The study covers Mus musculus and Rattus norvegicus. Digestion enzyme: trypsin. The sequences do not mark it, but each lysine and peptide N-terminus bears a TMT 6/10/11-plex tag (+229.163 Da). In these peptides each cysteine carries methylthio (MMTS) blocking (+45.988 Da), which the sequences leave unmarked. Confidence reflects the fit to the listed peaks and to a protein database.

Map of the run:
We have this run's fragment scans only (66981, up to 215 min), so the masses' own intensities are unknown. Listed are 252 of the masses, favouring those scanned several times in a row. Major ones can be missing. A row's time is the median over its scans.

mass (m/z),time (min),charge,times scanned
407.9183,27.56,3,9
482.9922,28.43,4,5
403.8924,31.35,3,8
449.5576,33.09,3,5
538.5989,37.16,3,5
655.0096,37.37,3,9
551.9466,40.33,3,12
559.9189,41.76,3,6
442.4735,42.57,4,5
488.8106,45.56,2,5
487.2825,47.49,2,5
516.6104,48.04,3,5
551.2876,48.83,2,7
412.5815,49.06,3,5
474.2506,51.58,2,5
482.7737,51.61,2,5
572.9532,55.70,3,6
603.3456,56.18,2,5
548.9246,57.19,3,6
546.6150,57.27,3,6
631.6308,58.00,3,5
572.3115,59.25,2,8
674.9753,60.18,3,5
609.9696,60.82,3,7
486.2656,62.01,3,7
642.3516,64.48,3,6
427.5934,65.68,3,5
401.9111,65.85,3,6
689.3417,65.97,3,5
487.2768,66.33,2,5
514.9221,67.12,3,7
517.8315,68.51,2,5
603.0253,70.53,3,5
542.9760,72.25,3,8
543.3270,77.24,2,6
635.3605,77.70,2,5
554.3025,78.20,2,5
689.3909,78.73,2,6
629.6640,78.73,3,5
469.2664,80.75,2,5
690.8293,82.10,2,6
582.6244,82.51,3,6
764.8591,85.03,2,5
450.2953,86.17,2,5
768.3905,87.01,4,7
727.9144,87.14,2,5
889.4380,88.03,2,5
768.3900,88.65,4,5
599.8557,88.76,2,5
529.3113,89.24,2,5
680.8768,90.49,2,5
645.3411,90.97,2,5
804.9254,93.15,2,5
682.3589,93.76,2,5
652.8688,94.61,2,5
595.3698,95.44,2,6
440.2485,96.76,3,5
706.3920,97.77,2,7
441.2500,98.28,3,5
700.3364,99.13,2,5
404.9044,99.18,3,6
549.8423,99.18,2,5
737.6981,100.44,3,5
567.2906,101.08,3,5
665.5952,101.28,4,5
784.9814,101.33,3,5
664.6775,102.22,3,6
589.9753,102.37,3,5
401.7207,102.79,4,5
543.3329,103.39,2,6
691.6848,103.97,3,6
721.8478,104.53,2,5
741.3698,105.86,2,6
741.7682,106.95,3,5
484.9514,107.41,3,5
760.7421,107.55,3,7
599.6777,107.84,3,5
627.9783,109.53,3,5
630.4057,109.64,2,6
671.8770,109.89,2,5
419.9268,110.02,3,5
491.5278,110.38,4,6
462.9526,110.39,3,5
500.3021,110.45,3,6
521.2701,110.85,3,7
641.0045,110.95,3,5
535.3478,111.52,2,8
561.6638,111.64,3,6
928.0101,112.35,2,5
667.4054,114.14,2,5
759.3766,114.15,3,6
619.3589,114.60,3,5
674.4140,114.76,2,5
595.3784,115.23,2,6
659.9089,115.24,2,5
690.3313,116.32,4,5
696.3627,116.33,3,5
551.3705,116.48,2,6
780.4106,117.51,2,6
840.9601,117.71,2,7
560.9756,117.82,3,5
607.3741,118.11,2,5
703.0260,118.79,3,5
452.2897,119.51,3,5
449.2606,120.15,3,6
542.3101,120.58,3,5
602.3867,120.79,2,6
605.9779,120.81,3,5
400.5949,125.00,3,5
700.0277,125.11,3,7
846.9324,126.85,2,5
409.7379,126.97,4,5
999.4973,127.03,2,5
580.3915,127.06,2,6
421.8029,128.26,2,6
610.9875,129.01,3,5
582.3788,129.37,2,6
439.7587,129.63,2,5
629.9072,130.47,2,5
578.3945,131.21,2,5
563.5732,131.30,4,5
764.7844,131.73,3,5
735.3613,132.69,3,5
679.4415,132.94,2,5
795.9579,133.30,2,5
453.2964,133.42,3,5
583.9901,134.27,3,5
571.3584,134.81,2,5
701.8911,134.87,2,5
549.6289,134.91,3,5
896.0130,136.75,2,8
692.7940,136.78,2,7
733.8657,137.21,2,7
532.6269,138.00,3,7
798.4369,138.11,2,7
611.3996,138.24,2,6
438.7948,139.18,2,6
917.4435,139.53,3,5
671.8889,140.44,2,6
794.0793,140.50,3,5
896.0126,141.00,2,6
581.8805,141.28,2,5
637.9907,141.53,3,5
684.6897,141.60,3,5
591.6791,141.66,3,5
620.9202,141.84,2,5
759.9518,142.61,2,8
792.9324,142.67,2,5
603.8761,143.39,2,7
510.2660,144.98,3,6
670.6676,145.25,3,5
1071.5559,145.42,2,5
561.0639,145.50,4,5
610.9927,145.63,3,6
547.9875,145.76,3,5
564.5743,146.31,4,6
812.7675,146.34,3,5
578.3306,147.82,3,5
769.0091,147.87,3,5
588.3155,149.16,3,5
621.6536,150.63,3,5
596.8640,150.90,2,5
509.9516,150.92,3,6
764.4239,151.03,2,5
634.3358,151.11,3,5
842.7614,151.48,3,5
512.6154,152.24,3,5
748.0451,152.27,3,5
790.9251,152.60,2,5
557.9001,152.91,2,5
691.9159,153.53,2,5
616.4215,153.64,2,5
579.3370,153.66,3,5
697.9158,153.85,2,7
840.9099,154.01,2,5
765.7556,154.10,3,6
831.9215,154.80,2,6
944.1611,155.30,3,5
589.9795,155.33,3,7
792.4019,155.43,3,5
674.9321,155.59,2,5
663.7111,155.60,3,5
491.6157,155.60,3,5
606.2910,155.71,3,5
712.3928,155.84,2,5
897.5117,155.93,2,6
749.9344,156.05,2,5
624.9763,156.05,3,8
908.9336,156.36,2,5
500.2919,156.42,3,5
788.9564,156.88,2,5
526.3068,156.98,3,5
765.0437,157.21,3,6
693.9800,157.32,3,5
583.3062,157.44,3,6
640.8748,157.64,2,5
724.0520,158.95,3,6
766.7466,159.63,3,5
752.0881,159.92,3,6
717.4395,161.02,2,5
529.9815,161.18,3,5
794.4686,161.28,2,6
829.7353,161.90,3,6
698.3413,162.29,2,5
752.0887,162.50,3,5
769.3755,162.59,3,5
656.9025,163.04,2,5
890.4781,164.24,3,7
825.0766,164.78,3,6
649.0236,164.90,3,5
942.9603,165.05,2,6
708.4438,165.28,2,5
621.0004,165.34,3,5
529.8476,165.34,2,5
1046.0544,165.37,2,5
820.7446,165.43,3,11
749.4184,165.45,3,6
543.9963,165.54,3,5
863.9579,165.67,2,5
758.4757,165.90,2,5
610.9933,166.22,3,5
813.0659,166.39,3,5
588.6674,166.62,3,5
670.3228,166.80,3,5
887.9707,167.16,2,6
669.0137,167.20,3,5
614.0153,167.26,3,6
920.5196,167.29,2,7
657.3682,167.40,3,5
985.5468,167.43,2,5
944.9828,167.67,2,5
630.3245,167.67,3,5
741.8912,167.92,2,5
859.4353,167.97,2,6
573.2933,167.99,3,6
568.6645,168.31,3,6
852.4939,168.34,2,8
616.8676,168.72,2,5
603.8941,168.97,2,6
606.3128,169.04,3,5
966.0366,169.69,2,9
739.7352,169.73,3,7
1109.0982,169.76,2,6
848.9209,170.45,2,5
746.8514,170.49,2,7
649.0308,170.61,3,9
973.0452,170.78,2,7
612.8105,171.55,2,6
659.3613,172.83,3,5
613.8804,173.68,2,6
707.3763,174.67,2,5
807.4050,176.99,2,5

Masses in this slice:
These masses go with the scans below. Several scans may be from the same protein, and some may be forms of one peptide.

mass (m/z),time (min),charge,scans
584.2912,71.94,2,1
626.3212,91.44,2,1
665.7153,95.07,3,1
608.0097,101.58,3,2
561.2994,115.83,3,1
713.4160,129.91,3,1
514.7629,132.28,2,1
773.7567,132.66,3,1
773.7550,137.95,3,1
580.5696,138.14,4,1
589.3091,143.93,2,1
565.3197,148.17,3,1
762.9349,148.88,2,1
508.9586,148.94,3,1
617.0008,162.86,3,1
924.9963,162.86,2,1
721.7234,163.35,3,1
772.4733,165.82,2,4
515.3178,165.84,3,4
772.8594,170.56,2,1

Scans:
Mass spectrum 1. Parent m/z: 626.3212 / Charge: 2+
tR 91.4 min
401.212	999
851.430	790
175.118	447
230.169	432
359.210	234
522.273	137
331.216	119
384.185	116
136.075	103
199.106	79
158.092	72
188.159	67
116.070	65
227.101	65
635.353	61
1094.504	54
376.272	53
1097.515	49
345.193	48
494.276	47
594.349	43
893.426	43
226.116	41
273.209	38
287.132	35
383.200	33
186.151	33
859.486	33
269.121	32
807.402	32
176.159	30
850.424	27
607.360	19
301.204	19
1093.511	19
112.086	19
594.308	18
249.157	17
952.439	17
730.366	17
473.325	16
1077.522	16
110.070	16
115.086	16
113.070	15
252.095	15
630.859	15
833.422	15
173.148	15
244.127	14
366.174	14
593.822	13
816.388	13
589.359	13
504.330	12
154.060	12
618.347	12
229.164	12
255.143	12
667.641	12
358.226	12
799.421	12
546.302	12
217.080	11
Identified fragments: {"y1+ +R": 175.118, "y3+ +PE": 401.212, "y6+ +ITD": 730.366, "y7+ +Y": 893.426, "b1+ +E": 359.210, "b2+ +Y": 522.273, "b3+ +I": 635.353, "b5+ +TD": 851.430, "b7+ +PE": 1077.522, "y1-NH3+": 158.092, "y2-NH3+": 287.132, "y3-H2O+": 383.200, "y3-NH3+": 384.185, "b5-H2O+": 833.422, "a1+": 331.216, "a2+": 494.276, "a3+": 607.360, "int(PE-CO)": 199.106, "int(TD)": 217.080, "int(PE)": 227.101, "imm. R-NH3": 112.086, "imm. Y": 136.075, "cleaved tag": 230.169}
Candidates, best first:
1. EYITDPER, probability 0.99

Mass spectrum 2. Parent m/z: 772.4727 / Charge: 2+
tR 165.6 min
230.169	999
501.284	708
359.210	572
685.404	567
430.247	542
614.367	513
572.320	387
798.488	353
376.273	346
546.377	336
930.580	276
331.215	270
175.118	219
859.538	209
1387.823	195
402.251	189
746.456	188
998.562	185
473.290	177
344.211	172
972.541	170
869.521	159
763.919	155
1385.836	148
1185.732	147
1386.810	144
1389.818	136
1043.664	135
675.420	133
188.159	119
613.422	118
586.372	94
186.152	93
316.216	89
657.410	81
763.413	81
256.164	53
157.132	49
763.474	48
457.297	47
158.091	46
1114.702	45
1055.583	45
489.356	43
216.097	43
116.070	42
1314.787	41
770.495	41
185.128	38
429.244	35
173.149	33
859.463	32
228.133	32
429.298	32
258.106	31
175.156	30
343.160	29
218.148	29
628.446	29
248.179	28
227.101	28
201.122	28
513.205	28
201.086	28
Identified fragments: {"y1+ +K": 376.273, "y2+ +L": 489.356, "y3+ +G": 546.377, "y4+ +E": 675.420, "y5+ +A": 746.456, "y6+ +L": 859.538, "y7+ +A": 930.580, "y8+ +L": 1043.664, "y9+ +A": 1114.702, "y10+ +A": 1185.732, "b1+ +E": 359.210, "b2+ +A": 430.247, "b3+ +A": 501.284, "b4+ +L": 614.367, "b5+ +A": 685.404, "b6+ +L": 798.488, "b7+ +A": 869.521, "b8+ +E": 998.562, "b9+ +G": 1055.583, "y4-H2O+": 657.410, "a1+": 331.215, "a2+": 402.251, "a3+": 473.290, "a4+": 586.372, "a6+": 770.495, "int(AL-CO)": 157.132, "int(AL)": 185.128, "int(AE)": 201.086, "int(AAL)": 256.164, "int(AEG)": 258.106, "cleaved tag": 230.169}
Candidates, best first:
1. EAALALAEGLK, probability 0.99

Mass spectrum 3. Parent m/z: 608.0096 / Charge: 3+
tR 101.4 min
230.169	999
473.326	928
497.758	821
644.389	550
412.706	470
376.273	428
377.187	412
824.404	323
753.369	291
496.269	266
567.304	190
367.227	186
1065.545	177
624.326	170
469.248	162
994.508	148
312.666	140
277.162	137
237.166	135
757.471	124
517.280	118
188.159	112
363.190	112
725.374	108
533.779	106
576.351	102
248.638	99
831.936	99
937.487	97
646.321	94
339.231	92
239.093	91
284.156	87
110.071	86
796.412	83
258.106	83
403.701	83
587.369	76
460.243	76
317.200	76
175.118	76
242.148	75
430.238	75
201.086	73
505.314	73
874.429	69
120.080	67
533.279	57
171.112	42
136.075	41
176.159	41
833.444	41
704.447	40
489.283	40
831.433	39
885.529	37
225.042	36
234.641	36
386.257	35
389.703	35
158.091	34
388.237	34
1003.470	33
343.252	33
Identified fragments: {"y1+ +K": 376.273, "y2+ +P": 473.326, "y2++": 237.166, "y3+ +N": 587.369, "y4+ +G": 644.389, "y5+ +I": 757.471, "y7+ +GA": 885.529, "b1+ +H": 367.227, "b2+ +E": 496.269, "b2++": 248.638, "b3+ +A": 567.304, "b3++": 284.156, "b4+ +G": 624.326, "b4++": 312.666, "b5+ +E": 753.369, "b5++": 377.187, "b6+ +A": 824.404, "b6++": 412.706, "b7+ +L": 937.487, "b7++": 469.248, "b8+ +G": 994.508, "b8++": 497.758, "b9+ +A": 1065.545, "b9++": 533.279, "b6-H2O++": 403.701, "b7-H2O++": 460.243, "a1+": 339.231, "a5+": 725.374, "a6+": 796.412, "int(LG)": 171.112, "int(EA)": 201.086, "int(ALG)": 242.148, "int(EAG)": 258.106, "imm. H": 110.071, "cleaved tag": 230.169}
Candidates, best first:
1. HEAGEALGAIGNPK, probability 0.99

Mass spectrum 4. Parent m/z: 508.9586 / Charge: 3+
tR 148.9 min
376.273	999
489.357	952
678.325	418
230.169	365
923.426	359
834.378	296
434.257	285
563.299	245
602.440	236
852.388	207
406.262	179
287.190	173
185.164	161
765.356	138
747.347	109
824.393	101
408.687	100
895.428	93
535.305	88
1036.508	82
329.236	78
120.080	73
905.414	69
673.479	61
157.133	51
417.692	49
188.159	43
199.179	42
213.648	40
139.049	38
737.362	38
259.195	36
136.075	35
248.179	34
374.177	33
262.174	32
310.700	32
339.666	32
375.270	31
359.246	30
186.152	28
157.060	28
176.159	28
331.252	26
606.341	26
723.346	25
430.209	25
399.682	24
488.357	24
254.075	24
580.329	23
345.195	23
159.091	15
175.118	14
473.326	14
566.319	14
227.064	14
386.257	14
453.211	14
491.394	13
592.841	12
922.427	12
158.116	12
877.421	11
Identified fragments: {"y1+ +K": 376.273, "y2+ +L": 489.357, "y3+ +L": 602.440, "y4+ +A": 673.479, "b1+ +G": 287.190, "b2+ +F": 434.257, "b3+ +E": 563.299, "b4+ +D": 678.325, "b5+ +S": 765.356, "b6+ +S": 852.388, "b7+ +A": 923.426, "b8+ +L": 1036.508, "y1-NH3+": 359.246, "b5-H2O+": 747.347, "b6-H2O+": 834.378, "b7-H2O+": 905.414, "a1+": 259.195, "a2+": 406.262, "a3+": 535.305, "a5+": 737.362, "a6+": 824.393, "a7+": 895.428, "imm. F": 120.080, "cleaved tag": 230.169}
Candidates, best first:
1. GFEDSSALLK, probability 0.99

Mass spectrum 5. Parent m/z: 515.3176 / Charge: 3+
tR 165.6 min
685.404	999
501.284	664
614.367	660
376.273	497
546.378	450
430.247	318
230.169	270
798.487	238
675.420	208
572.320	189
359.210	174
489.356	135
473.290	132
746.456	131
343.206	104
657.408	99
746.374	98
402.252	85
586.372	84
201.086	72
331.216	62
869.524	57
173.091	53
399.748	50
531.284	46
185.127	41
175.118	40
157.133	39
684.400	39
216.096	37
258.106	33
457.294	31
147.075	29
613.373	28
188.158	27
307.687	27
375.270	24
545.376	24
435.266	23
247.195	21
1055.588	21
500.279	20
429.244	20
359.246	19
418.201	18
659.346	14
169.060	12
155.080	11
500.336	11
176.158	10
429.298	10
Same neutral mass as scan 2, in a different charge state and at about the same time. Recurring here: scan 2's b6+, b7+, b9+, y1+, y2+, y3+, y4+ and y5+.
Identified fragments: {"y1+ +K": 376.273, "y2+ +L": 489.356, "y3+ +G": 546.378, "y4+ +E": 675.420, "y5+ +A": 746.456, "b1+ +E": 359.210, "b2+ +A": 430.247, "b3+ +A": 501.284, "b4+ +L": 614.367, "b5+ +A": 685.404, "b6+ +L": 798.487, "b7+ +A": 869.524, "b9+ +EG": 1055.588, "y1-NH3+": 359.246, "y4-H2O+": 657.408, "a1+": 331.216, "a2+": 402.252, "a3+": 473.290, "a4+": 586.372, "int(AL-CO)": 157.133, "int(AE-CO)": 173.091, "int(AL)": 185.127, "int(AE)": 201.086, "int(AEG)": 258.106, "cleaved tag": 230.169}
Candidates, best first:
1. EAALALAEGLK, probability 0.99

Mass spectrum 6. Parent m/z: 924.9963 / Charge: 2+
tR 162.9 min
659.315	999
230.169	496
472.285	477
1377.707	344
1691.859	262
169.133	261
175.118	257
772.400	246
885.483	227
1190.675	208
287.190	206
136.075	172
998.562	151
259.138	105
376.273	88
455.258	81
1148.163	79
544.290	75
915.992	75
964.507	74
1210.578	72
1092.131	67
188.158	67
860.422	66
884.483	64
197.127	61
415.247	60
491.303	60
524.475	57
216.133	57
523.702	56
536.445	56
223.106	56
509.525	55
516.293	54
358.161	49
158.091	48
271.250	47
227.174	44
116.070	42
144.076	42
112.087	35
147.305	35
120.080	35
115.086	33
Identified fragments: {"y1+ +R": 175.118, "y4+ +PVT": 472.285, "y8+": 964.507, "y10+ +LI": 1190.675, "b1+ +G": 287.190, "b2+ +Q": 415.247, "b3+ +E": 544.290, "b4+ +D": 659.315, "b5+ +L": 772.400, "b6+ +I": 885.483, "b7+ +L": 998.562, "b10+ +SYE": 1377.707, "y1-NH3+": 158.091, "y2-NH3+": 259.138, "y4-NH3+": 455.258, "a3+": 516.293, "precursor-H2O++": 915.992, "int(PV-CO)": 169.133, "int(PV)": 197.127, "int(LI)": 227.174, "int(EDL)": 358.161, "imm. R-NH3": 112.087, "imm. Y": 136.075, "cleaved tag": 230.169}
Candidates, best first:
1. GQEDLILSYEPVTR, probability 0.99

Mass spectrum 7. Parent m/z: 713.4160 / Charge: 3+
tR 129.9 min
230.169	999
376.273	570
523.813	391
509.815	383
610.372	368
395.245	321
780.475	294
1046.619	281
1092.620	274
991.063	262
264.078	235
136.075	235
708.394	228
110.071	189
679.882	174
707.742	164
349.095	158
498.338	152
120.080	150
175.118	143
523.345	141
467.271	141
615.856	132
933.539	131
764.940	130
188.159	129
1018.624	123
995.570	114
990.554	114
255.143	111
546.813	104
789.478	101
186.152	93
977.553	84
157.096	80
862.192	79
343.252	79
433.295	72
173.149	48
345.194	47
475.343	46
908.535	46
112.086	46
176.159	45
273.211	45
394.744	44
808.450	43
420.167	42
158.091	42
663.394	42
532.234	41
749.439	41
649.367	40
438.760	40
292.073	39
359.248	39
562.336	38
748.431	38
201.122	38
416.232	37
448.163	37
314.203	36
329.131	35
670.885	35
Identified fragments: {"y1+ +K": 376.273, "y2+ +F": 523.345, "y3+ +S": 610.372, "y5+ +GL": 780.475, "y6+ +Q": 908.535, "y7+ +S": 995.570, "y8+ +P": 1092.620, "y8++": 546.813, "b3+ +SKD": 789.478, "b3++": 395.245, "b4++ +S": 438.760, "b5+ +G": 933.539, "b5++": 467.271, "b6+ +L": 1046.619, "b6++": 523.813, "b8++ +PS": 615.856, "b9++ +Q": 679.882, "b10++ +G": 708.394, "b11++ +L": 764.940, "b12++ +S": 808.450, "y1-NH3+": 359.248, "y7-H2O+": 977.553, "b9-H2O++": 670.885, "a6+": 1018.624, "precursor-NH3+++": 707.742, "int(LS)": 201.122, "imm. F": 120.080, "cleaved tag": 230.169}
Candidates, best first:
1. SKDSGLPSQGLSFK, probability 0.99

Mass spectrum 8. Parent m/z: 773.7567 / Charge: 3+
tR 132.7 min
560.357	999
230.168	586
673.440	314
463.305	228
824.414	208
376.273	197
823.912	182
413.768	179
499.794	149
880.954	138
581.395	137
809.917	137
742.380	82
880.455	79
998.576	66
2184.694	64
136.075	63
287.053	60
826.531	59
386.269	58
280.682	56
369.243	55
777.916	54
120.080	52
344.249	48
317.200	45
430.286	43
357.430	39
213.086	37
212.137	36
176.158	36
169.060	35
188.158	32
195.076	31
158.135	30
Identified fragments: {"y1+ +K": 376.273, "y2+ +S": 463.305, "y3+ +P": 560.357, "y3++": 280.682, "y4+ +I": 673.440, "b1+ +R": 386.269, "b5+": 826.531, "b5++": 413.768, "b7+ +GD": 998.576, "b7++": 499.794, "b13++": 823.912, "b14++ +I": 880.455, "b3-NH3+": 581.395, "cleaved tag": 230.168, "b13++ isotope": 824.414, "b14++ isotope": 880.954}
Candidates, best first:
1. RVILDGDSEEM[Oxidation]GVIPSK, probability 0.90

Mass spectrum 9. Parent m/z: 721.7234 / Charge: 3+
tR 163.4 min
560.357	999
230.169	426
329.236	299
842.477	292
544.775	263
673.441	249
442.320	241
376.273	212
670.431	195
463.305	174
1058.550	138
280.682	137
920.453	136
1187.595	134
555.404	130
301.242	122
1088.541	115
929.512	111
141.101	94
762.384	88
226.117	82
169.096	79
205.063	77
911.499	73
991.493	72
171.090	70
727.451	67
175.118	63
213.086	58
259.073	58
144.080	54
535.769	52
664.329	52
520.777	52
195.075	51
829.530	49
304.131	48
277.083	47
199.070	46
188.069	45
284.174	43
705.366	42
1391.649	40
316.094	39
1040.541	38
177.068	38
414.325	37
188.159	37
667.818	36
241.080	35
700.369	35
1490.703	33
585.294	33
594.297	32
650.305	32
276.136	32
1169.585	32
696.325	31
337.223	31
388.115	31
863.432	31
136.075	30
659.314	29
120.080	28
Compared with scan 8, the neutral mass is about 156.10 Da lighter. Recurring here: scan 8's y1+, y2+, y3+, y3++ and y4+. Moved by the same mass: scan 8's b5+ to 670.431 (b4+ here), b7+ to 842.477 (b6+ here).
Identified fragments: {"y1+ +K": 376.273, "y2+ +S": 463.305, "y3+ +P": 560.357, "y3++": 280.682, "y4+ +I": 673.441, "y4++": 337.223, "y6+ +GV": 829.530, "b1+ +V": 329.236, "b2+ +I": 442.320, "b3+ +L": 555.404, "b4+ +D": 670.431, "b5+ +G": 727.451, "b6+ +D": 842.477, "b7+ +S": 929.512, "b8+ +E": 1058.550, "b9+ +E": 1187.595, "b11+ +M[Oxidation]G": 1391.649, "b12+ +V": 1490.703, "b7-H2O+": 911.499, "b8-H2O+": 1040.541, "b9-H2O+": 1169.585, "a1+": 301.242, "a2+": 414.325, "int(M[Oxidation]G-CO)": 177.068, "int(M[Oxidation]G)": 205.063, "int(EM[Oxidation]-H2O)": 259.073, "int(EM[Oxidation])": 277.083, "int(M[Oxidation]GV)": 304.131, "cleaved tag": 230.169}
Candidates, best first:
1. VILDGDSEEM[Oxidation]GVIPSK, probability 0.99

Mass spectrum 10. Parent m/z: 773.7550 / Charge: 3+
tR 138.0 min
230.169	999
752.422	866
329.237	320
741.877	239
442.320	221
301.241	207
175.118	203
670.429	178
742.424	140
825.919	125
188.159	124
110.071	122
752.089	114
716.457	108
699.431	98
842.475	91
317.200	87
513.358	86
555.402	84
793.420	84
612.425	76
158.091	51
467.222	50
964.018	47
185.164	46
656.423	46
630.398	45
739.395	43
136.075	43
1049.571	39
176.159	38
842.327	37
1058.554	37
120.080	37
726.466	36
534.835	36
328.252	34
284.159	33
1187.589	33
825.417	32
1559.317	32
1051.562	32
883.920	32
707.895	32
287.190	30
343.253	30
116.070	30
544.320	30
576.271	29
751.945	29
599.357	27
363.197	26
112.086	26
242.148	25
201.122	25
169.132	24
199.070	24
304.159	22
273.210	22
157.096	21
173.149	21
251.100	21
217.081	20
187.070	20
Against scan 9, this peptide measures about 156.09 Da heavier. Recurring here: scan 9's b1+, b2+, b3+, b4+, b6+, b8+ and b9+. Shifted by that mass: that scan's y3+ to 716.457 (y4+ here).
Identified fragments: {"y1+ +R": 175.118, "y4+ +PSK": 716.457, "y11++": 739.395, "y13++ +GD": 825.417, "b1+ +V": 329.237, "b2+ +I": 442.320, "b3+ +L": 555.402, "b4+ +D": 670.429, "b6+ +GD": 842.475, "b8+ +SE": 1058.554, "b9+ +E": 1187.589, "y1-NH3+": 158.091, "y4-NH3+": 699.431, "y13-CH4SO++": 793.420, "a1+": 301.241, "precursor-CH4SO+++": 752.422, "imm. R-NH3": 112.086, "cleaved tag": 230.169}
Candidates, best first:
1. VILDGDSEEM[Oxidation]GVIPSKR, probability 0.99

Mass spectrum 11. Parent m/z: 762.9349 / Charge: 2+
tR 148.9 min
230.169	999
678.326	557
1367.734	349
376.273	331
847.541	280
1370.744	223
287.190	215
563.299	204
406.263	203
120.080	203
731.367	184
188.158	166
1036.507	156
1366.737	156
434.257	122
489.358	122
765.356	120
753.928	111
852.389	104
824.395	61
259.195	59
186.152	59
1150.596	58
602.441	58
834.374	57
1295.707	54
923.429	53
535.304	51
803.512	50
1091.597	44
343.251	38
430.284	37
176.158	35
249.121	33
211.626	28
The same neutral mass as scan 4, in a different charge state and at about the same time. Recurring here: scan 4's b4+, b5+, b6+, b7+, b8+, y1+, y2+ and y3+.
Identified fragments: {"y1+ +K": 376.273, "y2+ +L": 489.358, "y3+ +L": 602.441, "y6+ +SSA": 847.541, "b1+ +G": 287.190, "b2+ +F": 434.257, "b3+ +E": 563.299, "b4+ +D": 678.326, "b5+ +S": 765.356, "b6+ +S": 852.389, "b7+ +A": 923.429, "b8+ +L": 1036.507, "b6-H2O+": 834.374, "a1+": 259.195, "a2+": 406.263, "a3+": 535.304, "a6+": 824.395, "precursor-H2O++": 753.928, "imm. F": 120.080, "cleaved tag": 230.169}
Candidates, best first:
1. GFEDSSALLK, probability 0.99

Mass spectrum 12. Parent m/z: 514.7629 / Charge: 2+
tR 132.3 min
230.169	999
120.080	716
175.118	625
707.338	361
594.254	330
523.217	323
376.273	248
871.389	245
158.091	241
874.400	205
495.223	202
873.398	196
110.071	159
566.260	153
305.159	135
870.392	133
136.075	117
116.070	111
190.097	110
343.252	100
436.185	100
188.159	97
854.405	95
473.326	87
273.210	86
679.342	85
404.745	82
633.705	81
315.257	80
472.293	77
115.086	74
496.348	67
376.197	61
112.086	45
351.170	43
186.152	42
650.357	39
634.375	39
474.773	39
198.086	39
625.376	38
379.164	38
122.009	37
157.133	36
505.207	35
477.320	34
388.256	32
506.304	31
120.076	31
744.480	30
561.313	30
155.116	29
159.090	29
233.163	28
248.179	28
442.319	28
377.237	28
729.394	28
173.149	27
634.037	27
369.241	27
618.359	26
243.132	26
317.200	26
Identified fragments: {"y1+ +R": 175.118, "y4+ +ALF": 506.304, "y6+ +GS": 650.357, "b1+ +C": 379.164, "b2+ +G": 436.185, "b3+ +S": 523.217, "b4+ +A": 594.254, "b5+ +L": 707.338, "b6+ +F": 854.405, "y1-NH3+": 158.091, "y2-NH3+": 305.159, "b3-H2O+": 505.207, "a1+": 351.170, "a3+": 495.223, "a4+": 566.260, "a5+": 679.342, "imm. R-NH3": 112.086, "imm. F": 120.080, "cleaved tag": 230.169}
Candidates, best first:
1. CGSALFR, probability 0.98

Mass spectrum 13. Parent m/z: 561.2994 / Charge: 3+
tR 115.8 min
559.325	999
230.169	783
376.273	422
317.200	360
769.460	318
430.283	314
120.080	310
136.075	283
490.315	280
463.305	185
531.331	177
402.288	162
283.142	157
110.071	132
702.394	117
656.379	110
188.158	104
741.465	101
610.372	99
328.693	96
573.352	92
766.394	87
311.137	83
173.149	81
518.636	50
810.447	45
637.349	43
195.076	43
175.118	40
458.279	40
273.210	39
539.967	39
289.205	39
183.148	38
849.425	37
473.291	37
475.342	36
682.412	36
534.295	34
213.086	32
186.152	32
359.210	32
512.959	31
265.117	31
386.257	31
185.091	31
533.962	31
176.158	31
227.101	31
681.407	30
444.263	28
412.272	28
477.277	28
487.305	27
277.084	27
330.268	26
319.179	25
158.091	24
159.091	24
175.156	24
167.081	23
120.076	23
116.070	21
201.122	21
Identified fragments: {"y1+ +K": 376.273, "y2+ +N": 490.315, "y3+ +M[Oxidation]": 637.349, "y3++": 319.179, "y4+ +E": 766.394, "b1+ +S": 317.200, "b2+ +L": 430.283, "b3+ +E": 559.325, "b4+ +P": 656.379, "b5+ +L": 769.460, "y2-NH3+": 473.291, "y3-CH4SO+": 573.352, "y4-CH4SO+": 702.394, "y5-CH4SO+": 849.425, "b2-H2O+": 412.272, "a1+": 289.205, "a2+": 402.288, "a3+": 531.331, "a5+": 741.465, "precursor-CH4SO+++": 539.967, "int(EP)": 227.101, "int(M[Oxidation]E)": 277.084, "cleaved tag": 230.169}
Candidates, best first:
1. SLEPLM[Oxidation]EM[Oxidation]NK, probability 0.99

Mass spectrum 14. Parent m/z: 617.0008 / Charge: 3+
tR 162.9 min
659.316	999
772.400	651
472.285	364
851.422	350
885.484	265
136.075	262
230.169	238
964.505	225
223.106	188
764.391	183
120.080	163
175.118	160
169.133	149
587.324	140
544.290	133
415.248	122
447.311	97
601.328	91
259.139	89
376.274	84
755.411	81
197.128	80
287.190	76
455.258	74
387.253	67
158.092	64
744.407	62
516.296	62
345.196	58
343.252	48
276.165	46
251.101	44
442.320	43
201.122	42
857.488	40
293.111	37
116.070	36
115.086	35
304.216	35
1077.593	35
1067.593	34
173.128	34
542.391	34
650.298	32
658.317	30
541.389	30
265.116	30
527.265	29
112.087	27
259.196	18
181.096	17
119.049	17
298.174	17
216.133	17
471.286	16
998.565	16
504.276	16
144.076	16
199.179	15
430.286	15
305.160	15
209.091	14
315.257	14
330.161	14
Same neutral mass as scan 6, in a different charge state and at about the same time. Recurring here: scan 6's b3+, b4+, b5+, b6+, b7+, y1+, y4+ and y8+.
Identified fragments: {"y1+ +R": 175.118, "y2+ +T": 276.165, "y4+ +PV": 472.285, "y5+ +E": 601.328, "y6+ +Y": 764.391, "y7+ +S": 851.422, "y8+ +L": 964.505, "y9+ +I": 1077.593, "b1+ +G": 287.190, "b2+ +Q": 415.248, "b3+ +E": 544.290, "b4+ +D": 659.316, "b5+ +L": 772.400, "b6+ +I": 885.484, "b7+ +L": 998.565, "y1-NH3+": 158.092, "y2-NH3+": 259.139, "y4-NH3+": 455.258, "y10-NH3++": 587.324, "b3-NH3+": 527.265, "b8-H2O+": 1067.593, "a1+": 259.196, "a2+": 387.253, "a3+": 516.296, "a5+": 744.407, "a6+": 857.488, "int(PV-CO)": 169.133, "int(LS-CO)": 173.128, "int(PV)": 197.128, "int(LS)": 201.122, "int(SY-CO)": 223.106, "int(SY)": 251.101, "int(YE-CO)": 265.116, "int(YE)": 293.111, "int(PVT)": 298.174, "imm. R-NH3": 112.087, "imm. Y": 136.075, "cleaved tag": 230.169}
Candidates, best first:
1. GQEDLILSYEPVTR, probability 0.99

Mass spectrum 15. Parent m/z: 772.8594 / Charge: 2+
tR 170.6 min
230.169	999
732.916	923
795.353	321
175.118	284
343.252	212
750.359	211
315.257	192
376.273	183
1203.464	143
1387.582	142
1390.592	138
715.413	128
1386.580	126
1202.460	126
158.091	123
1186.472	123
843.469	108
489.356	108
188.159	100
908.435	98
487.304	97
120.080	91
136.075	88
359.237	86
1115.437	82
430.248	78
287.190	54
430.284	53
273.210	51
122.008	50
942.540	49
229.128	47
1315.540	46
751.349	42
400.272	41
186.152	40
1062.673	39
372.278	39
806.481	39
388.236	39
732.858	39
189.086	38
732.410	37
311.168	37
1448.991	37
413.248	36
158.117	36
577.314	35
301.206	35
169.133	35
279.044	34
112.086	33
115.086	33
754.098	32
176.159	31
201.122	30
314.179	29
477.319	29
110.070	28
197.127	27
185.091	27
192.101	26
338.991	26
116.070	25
Identified fragments: {"y1+ +R": 175.118, "y3+ +IA": 359.237, "y6+ +LCE": 750.359, "y9+ +TCD": 1115.437, "y10+ +S": 1202.460, "b1+ +L": 343.252, "b2+ +S": 430.284, "b5+ +TCD": 795.353, "b6+ +L": 908.435, "b8+ +CE": 1186.472, "y1-NH3+": 158.091, "y2-NH3+": 229.128, "a1+": 315.257, "imm. R-NH3": 112.086, "cleaved tag": 230.169, "y10+ isotope": 1203.464}
Candidates, best first:
1. LSTCDLCEIAR, probability 0.99

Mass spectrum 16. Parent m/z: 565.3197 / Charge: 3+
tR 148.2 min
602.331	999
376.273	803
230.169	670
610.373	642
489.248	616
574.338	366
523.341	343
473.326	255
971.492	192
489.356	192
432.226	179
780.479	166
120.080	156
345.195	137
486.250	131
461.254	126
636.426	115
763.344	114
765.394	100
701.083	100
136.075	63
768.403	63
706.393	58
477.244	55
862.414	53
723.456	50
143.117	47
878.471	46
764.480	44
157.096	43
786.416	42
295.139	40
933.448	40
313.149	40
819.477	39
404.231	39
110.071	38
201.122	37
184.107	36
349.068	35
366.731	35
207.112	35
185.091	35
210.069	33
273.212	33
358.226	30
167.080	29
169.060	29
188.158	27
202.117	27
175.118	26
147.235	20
Relative to scan 7, the neutral mass is about 444.29 Da lighter. The peaks in common include scan 7's y1+, y2+, y3+ and y5+. Moved by the same mass: scan 7's b3+ to 345.195 (b1+ here), b5+ to 489.248 (b3+ here), b6+ to 602.331 (b4+ here).
Identified fragments: {"y1+ +K": 376.273, "y2+ +F": 523.341, "y3+ +S": 610.373, "y4+ +L": 723.456, "y5+ +G": 780.479, "b1+ +D": 345.195, "b2+ +S": 432.226, "b3+ +G": 489.248, "b4+ +L": 602.331, "b6+ +PS": 786.416, "b8+ +QG": 971.492, "b6-H2O+": 768.403, "a2+": 404.231, "a3+": 461.254, "a4+": 574.338, "int(PS-CO)": 157.096, "int(PS-H2O)": 167.080, "int(PS)": 185.091, "int(LS)": 201.122, "int(PSQ-H2O)": 295.139, "int(PSQ)": 313.149, "imm. F": 120.080, "cleaved tag": 230.169}
Candidates, best first:
1. DSGLPSQGLSFK, probability 0.99

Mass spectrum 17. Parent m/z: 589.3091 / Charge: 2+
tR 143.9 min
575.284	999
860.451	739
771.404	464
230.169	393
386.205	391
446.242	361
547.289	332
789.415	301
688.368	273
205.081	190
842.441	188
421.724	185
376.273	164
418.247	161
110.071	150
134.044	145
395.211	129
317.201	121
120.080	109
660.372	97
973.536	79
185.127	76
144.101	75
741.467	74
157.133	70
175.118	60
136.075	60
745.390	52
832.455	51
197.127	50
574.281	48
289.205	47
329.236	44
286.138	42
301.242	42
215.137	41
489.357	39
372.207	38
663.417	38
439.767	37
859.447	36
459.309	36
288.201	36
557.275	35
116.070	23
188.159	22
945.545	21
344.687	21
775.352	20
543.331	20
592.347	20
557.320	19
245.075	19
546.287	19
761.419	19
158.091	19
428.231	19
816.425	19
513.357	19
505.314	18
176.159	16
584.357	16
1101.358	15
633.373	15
Identified fragments: {"y1+ +D": 134.044, "y2+ +A": 205.081, "b1+ +S": 317.201, "b2+ +E": 446.242, "b3+ +E": 575.284, "b4+ +I": 688.368, "b5+ +T": 789.415, "b6+ +A": 860.451, "b7+ +L": 973.536, "b2-H2O+": 428.231, "b3-H2O+": 557.275, "b5-H2O+": 771.404, "b6-H2O+": 842.441, "a1+": 289.205, "a2+": 418.247, "a3+": 547.289, "a4+": 660.372, "a5+": 761.419, "a6+": 832.455, "a7+": 945.545, "int(AL-CO)": 157.133, "int(AL)": 185.127, "int(IT-H2O)": 197.127, "int(IT)": 215.137, "cleaved tag": 230.169}
Candidates, best first:
1. SEEITALAD, probability 0.99

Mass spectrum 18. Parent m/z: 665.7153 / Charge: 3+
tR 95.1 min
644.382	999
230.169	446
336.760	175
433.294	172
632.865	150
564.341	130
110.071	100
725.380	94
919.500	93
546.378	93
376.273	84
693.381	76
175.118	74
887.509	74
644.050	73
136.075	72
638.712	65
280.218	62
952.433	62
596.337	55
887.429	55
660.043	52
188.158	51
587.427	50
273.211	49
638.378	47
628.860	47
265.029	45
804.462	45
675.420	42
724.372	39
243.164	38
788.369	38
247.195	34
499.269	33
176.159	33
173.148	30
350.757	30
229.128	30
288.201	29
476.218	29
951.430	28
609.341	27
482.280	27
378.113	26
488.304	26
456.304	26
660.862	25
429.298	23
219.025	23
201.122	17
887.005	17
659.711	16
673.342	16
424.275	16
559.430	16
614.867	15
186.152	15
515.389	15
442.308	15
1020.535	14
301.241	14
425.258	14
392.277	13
Identified fragments: {"y1+ +K": 376.273, "y2+ +G": 433.294, "y3+ +I": 546.378, "y4+ +E": 675.420, "y5+ +E": 804.462, "y7+ +TD": 1020.535, "b1+ +K": 587.427, "b2++ +I": 350.757, "b3++ +M[Oxidation]": 424.275, "b4++ +Q": 488.304, "b6++ +TD": 596.337, "b7++ +E": 660.862, "b8++ +E": 725.380, "a1+": 559.430, "precursor-CH4SO+++": 644.382, "precursor-H2O+++": 659.711, "precursor-NH3+++": 660.043, "cleaved tag": 230.169}
Candidates, best first:
1. KIM[Oxidation]QTDEEIGK, probability 0.99

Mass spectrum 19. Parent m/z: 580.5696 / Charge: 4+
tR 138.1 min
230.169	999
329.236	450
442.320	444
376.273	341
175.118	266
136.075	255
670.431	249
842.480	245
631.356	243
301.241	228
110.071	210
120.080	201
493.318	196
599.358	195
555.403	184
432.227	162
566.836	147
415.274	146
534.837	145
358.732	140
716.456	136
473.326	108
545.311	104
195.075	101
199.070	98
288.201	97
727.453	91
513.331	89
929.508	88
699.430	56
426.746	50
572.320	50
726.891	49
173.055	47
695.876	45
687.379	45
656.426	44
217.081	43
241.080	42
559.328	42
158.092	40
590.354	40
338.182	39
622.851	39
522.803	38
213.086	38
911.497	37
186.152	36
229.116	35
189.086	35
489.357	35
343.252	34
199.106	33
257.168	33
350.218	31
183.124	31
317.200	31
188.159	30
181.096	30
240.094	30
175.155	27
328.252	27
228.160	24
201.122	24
Same neutral mass as scan 10, in a different charge state and at about the same time. Recurring here: scan 10's b1+, b2+, b3+, b4+, b6+, y1+ and y4+.
Identified fragments: {"y1+ +R": 175.118, "y4+ +PSK": 716.456, "y4++": 358.732, "y5++ +I": 415.274, "y7++ +GV": 493.318, "y8++ +M[Oxidation]": 566.836, "y9++ +E": 631.356, "y10++ +E": 695.876, "b1+ +V": 329.236, "b2+ +I": 442.320, "b3+ +L": 555.403, "b4+ +D": 670.431, "b5+ +G": 727.453, "b6+ +D": 842.480, "b7+ +S": 929.508, "y1-NH3+": 158.092, "y4-NH3+": 699.430, "y4-NH3++": 350.218, "y8-CH4SO++": 534.837, "y9-CH4SO++": 599.358, "b7-H2O+": 911.497, "a1+": 301.241, "int(DG)": 173.055, "int(SE-CO)": 189.086, "int(SE-H2O)": 199.070, "int(LD-CO)": 201.122, "int(SE)": 217.081, "int(LD)": 229.116, "cleaved tag": 230.169}
Candidates, best first:
1. VILDGDSEEM[Oxidation]GVIPSKR, probability 0.99

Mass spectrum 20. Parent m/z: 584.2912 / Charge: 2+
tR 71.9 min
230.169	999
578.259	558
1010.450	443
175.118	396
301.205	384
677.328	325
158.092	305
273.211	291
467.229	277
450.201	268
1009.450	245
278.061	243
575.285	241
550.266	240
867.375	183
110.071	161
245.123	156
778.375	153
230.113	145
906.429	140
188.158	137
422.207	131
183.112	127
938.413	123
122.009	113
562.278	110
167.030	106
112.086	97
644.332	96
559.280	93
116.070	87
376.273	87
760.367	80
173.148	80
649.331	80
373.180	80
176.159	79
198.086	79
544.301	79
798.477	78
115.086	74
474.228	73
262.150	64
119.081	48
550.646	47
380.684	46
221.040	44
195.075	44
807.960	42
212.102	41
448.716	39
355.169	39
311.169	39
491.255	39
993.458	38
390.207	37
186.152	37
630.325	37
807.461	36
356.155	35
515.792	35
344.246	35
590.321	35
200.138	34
Identified fragments: {"y1+ +R": 175.118, "y2+ +S": 262.150, "y3+ +Q": 390.207, "y4+ +T": 491.255, "y5+ +V": 590.321, "y7+ +CQ": 867.375, "b1+ +A": 301.205, "b2+ +C": 450.201, "b3+ +Q": 578.259, "b4+ +V": 677.328, "b5+ +T": 778.375, "b6+ +Q": 906.429, "b7+ +S": 993.458, "y1-NH3+": 158.092, "y2-NH3+": 245.123, "y3-NH3+": 373.180, "y4-NH3+": 474.228, "b5-H2O+": 760.367, "a1+": 273.211, "a2+": 422.207, "a3+": 550.266, "a4+": 649.331, "precursor-H2O++": 575.285, "int(TQ-H2O)": 212.102, "int(TQ)": 230.113, "int(CQ)": 278.061, "imm. R-NH3": 112.086, "cleaved tag": 230.169}
Candidates, best first:
1. ACQVTQSR, probability 0.99

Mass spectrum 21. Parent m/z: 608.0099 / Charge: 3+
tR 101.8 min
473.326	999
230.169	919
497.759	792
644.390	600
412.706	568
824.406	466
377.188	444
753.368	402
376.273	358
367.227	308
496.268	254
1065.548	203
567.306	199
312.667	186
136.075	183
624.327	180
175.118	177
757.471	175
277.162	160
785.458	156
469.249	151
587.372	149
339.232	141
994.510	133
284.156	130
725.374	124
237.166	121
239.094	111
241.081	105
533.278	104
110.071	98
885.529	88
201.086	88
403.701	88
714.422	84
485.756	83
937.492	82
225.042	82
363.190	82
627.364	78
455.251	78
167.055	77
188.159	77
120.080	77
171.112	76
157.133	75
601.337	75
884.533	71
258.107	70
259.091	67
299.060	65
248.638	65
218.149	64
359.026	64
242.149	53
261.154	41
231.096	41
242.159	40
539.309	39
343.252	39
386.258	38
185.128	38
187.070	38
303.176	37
Same precursor as scan 3 and at about the same time. The peaks in common include that scan's b9++, y1+, y2+, y2++, y3+, y4+, y5+ and y7+.
Identified fragments: {"y1+ +K": 376.273, "y2+ +P": 473.326, "y2++": 237.166, "y3+ +N": 587.372, "y4+ +G": 644.390, "y5+ +I": 757.471, "y7+ +GA": 885.529, "b1+ +H": 367.227, "b2+ +E": 496.268, "b2++": 248.638, "b3+ +A": 567.306, "b3++": 284.156, "b4+ +G": 624.327, "b4++": 312.667, "b5+ +E": 753.368, "b5++": 377.188, "b6+ +A": 824.406, "b6++": 412.706, "b7+ +L": 937.492, "b7++": 469.249, "b8+ +G": 994.510, "b8++": 497.759, "b9+ +A": 1065.548, "b9++": 533.278, "y4-NH3+": 627.364, "b6-H2O++": 403.701, "a1+": 339.232, "a3+": 539.309, "a5+": 725.374, "int(AL-CO)": 157.133, "int(LG)": 171.112, "int(AL)": 185.128, "int(GE)": 187.070, "int(EA)": 201.086, "int(ALG)": 242.149, "int(EAG)": 258.107, "imm. H": 110.071, "cleaved tag": 230.169}
Candidates, best first:
1. HEAGEALGAIGNPK, probability 0.99

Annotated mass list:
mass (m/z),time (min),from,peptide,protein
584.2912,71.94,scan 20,ACQVTQSR,Drap1
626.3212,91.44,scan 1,EYITDPER,Dohh
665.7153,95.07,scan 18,KIM[Oxidation]QTDEEIGK,Drap1
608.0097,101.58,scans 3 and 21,HEAGEALGAIGNPK,Dohh
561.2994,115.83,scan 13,SLEPLM[Oxidation]EM[Oxidation]NK,Dlg2
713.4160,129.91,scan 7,SKDSGLPSQGLSFK,Dlg2
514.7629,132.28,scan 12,CGSALFR,Dohh
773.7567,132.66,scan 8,RVILDGDSEEM[Oxidation]GVIPSK,Dlg2
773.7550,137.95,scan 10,VILDGDSEEM[Oxidation]GVIPSKR,Dlg2
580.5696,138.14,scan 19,VILDGDSEEM[Oxidation]GVIPSKR,Dlg2
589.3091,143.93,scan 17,SEEITALAD,Ampd3
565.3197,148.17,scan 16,DSGLPSQGLSFK,Dlg2
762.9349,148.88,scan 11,GFEDSSALLK,Dohh
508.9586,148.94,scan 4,GFEDSSALLK,Dohh
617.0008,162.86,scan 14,GQEDLILSYEPVTR,Dlg2
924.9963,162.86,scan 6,GQEDLILSYEPVTR,Dlg2
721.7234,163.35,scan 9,VILDGDSEEM[Oxidation]GVIPSK,Dlg2
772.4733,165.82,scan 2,EAALALAEGLK,Dohh
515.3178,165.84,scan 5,EAALALAEGLK,Dohh
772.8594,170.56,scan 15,LSTCDLCEIAR,Ampd3

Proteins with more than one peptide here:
- Scans 1, 2, 3, 4, 5, 11, 12 and 21: 5 peptides of Deoxyhypusine hydroxylase (Dohh, Q5PPJ4, Rattus norvegicus). These scans cover residues 46-55, 89-102, 190-207 and 261-268 of its 302 residues.
- Scans 6, 7, 8, 9, 10, 13, 14, 16 and 19: 7 peptides of Disks large homolog 2 (Dlg2, Q63622, Rattus norvegicus). These scans cover residues 550-563, 583-600, 643-656 and 782-791 of its 852 residues.
- Scans 15 and 17: 2 peptides of AMP deaminase 3 (Ampd3, O09178, Rattus norvegicus). These scans cover residues 686-696 and 757-765 of its 765 residues.
- Scans 18 and 20: 2 peptides of Dr1-associated corepressor (Drap1, A0JPP1, Rattus norvegicus). These scans cover residues 19-29 and 53-60 of its 205 residues.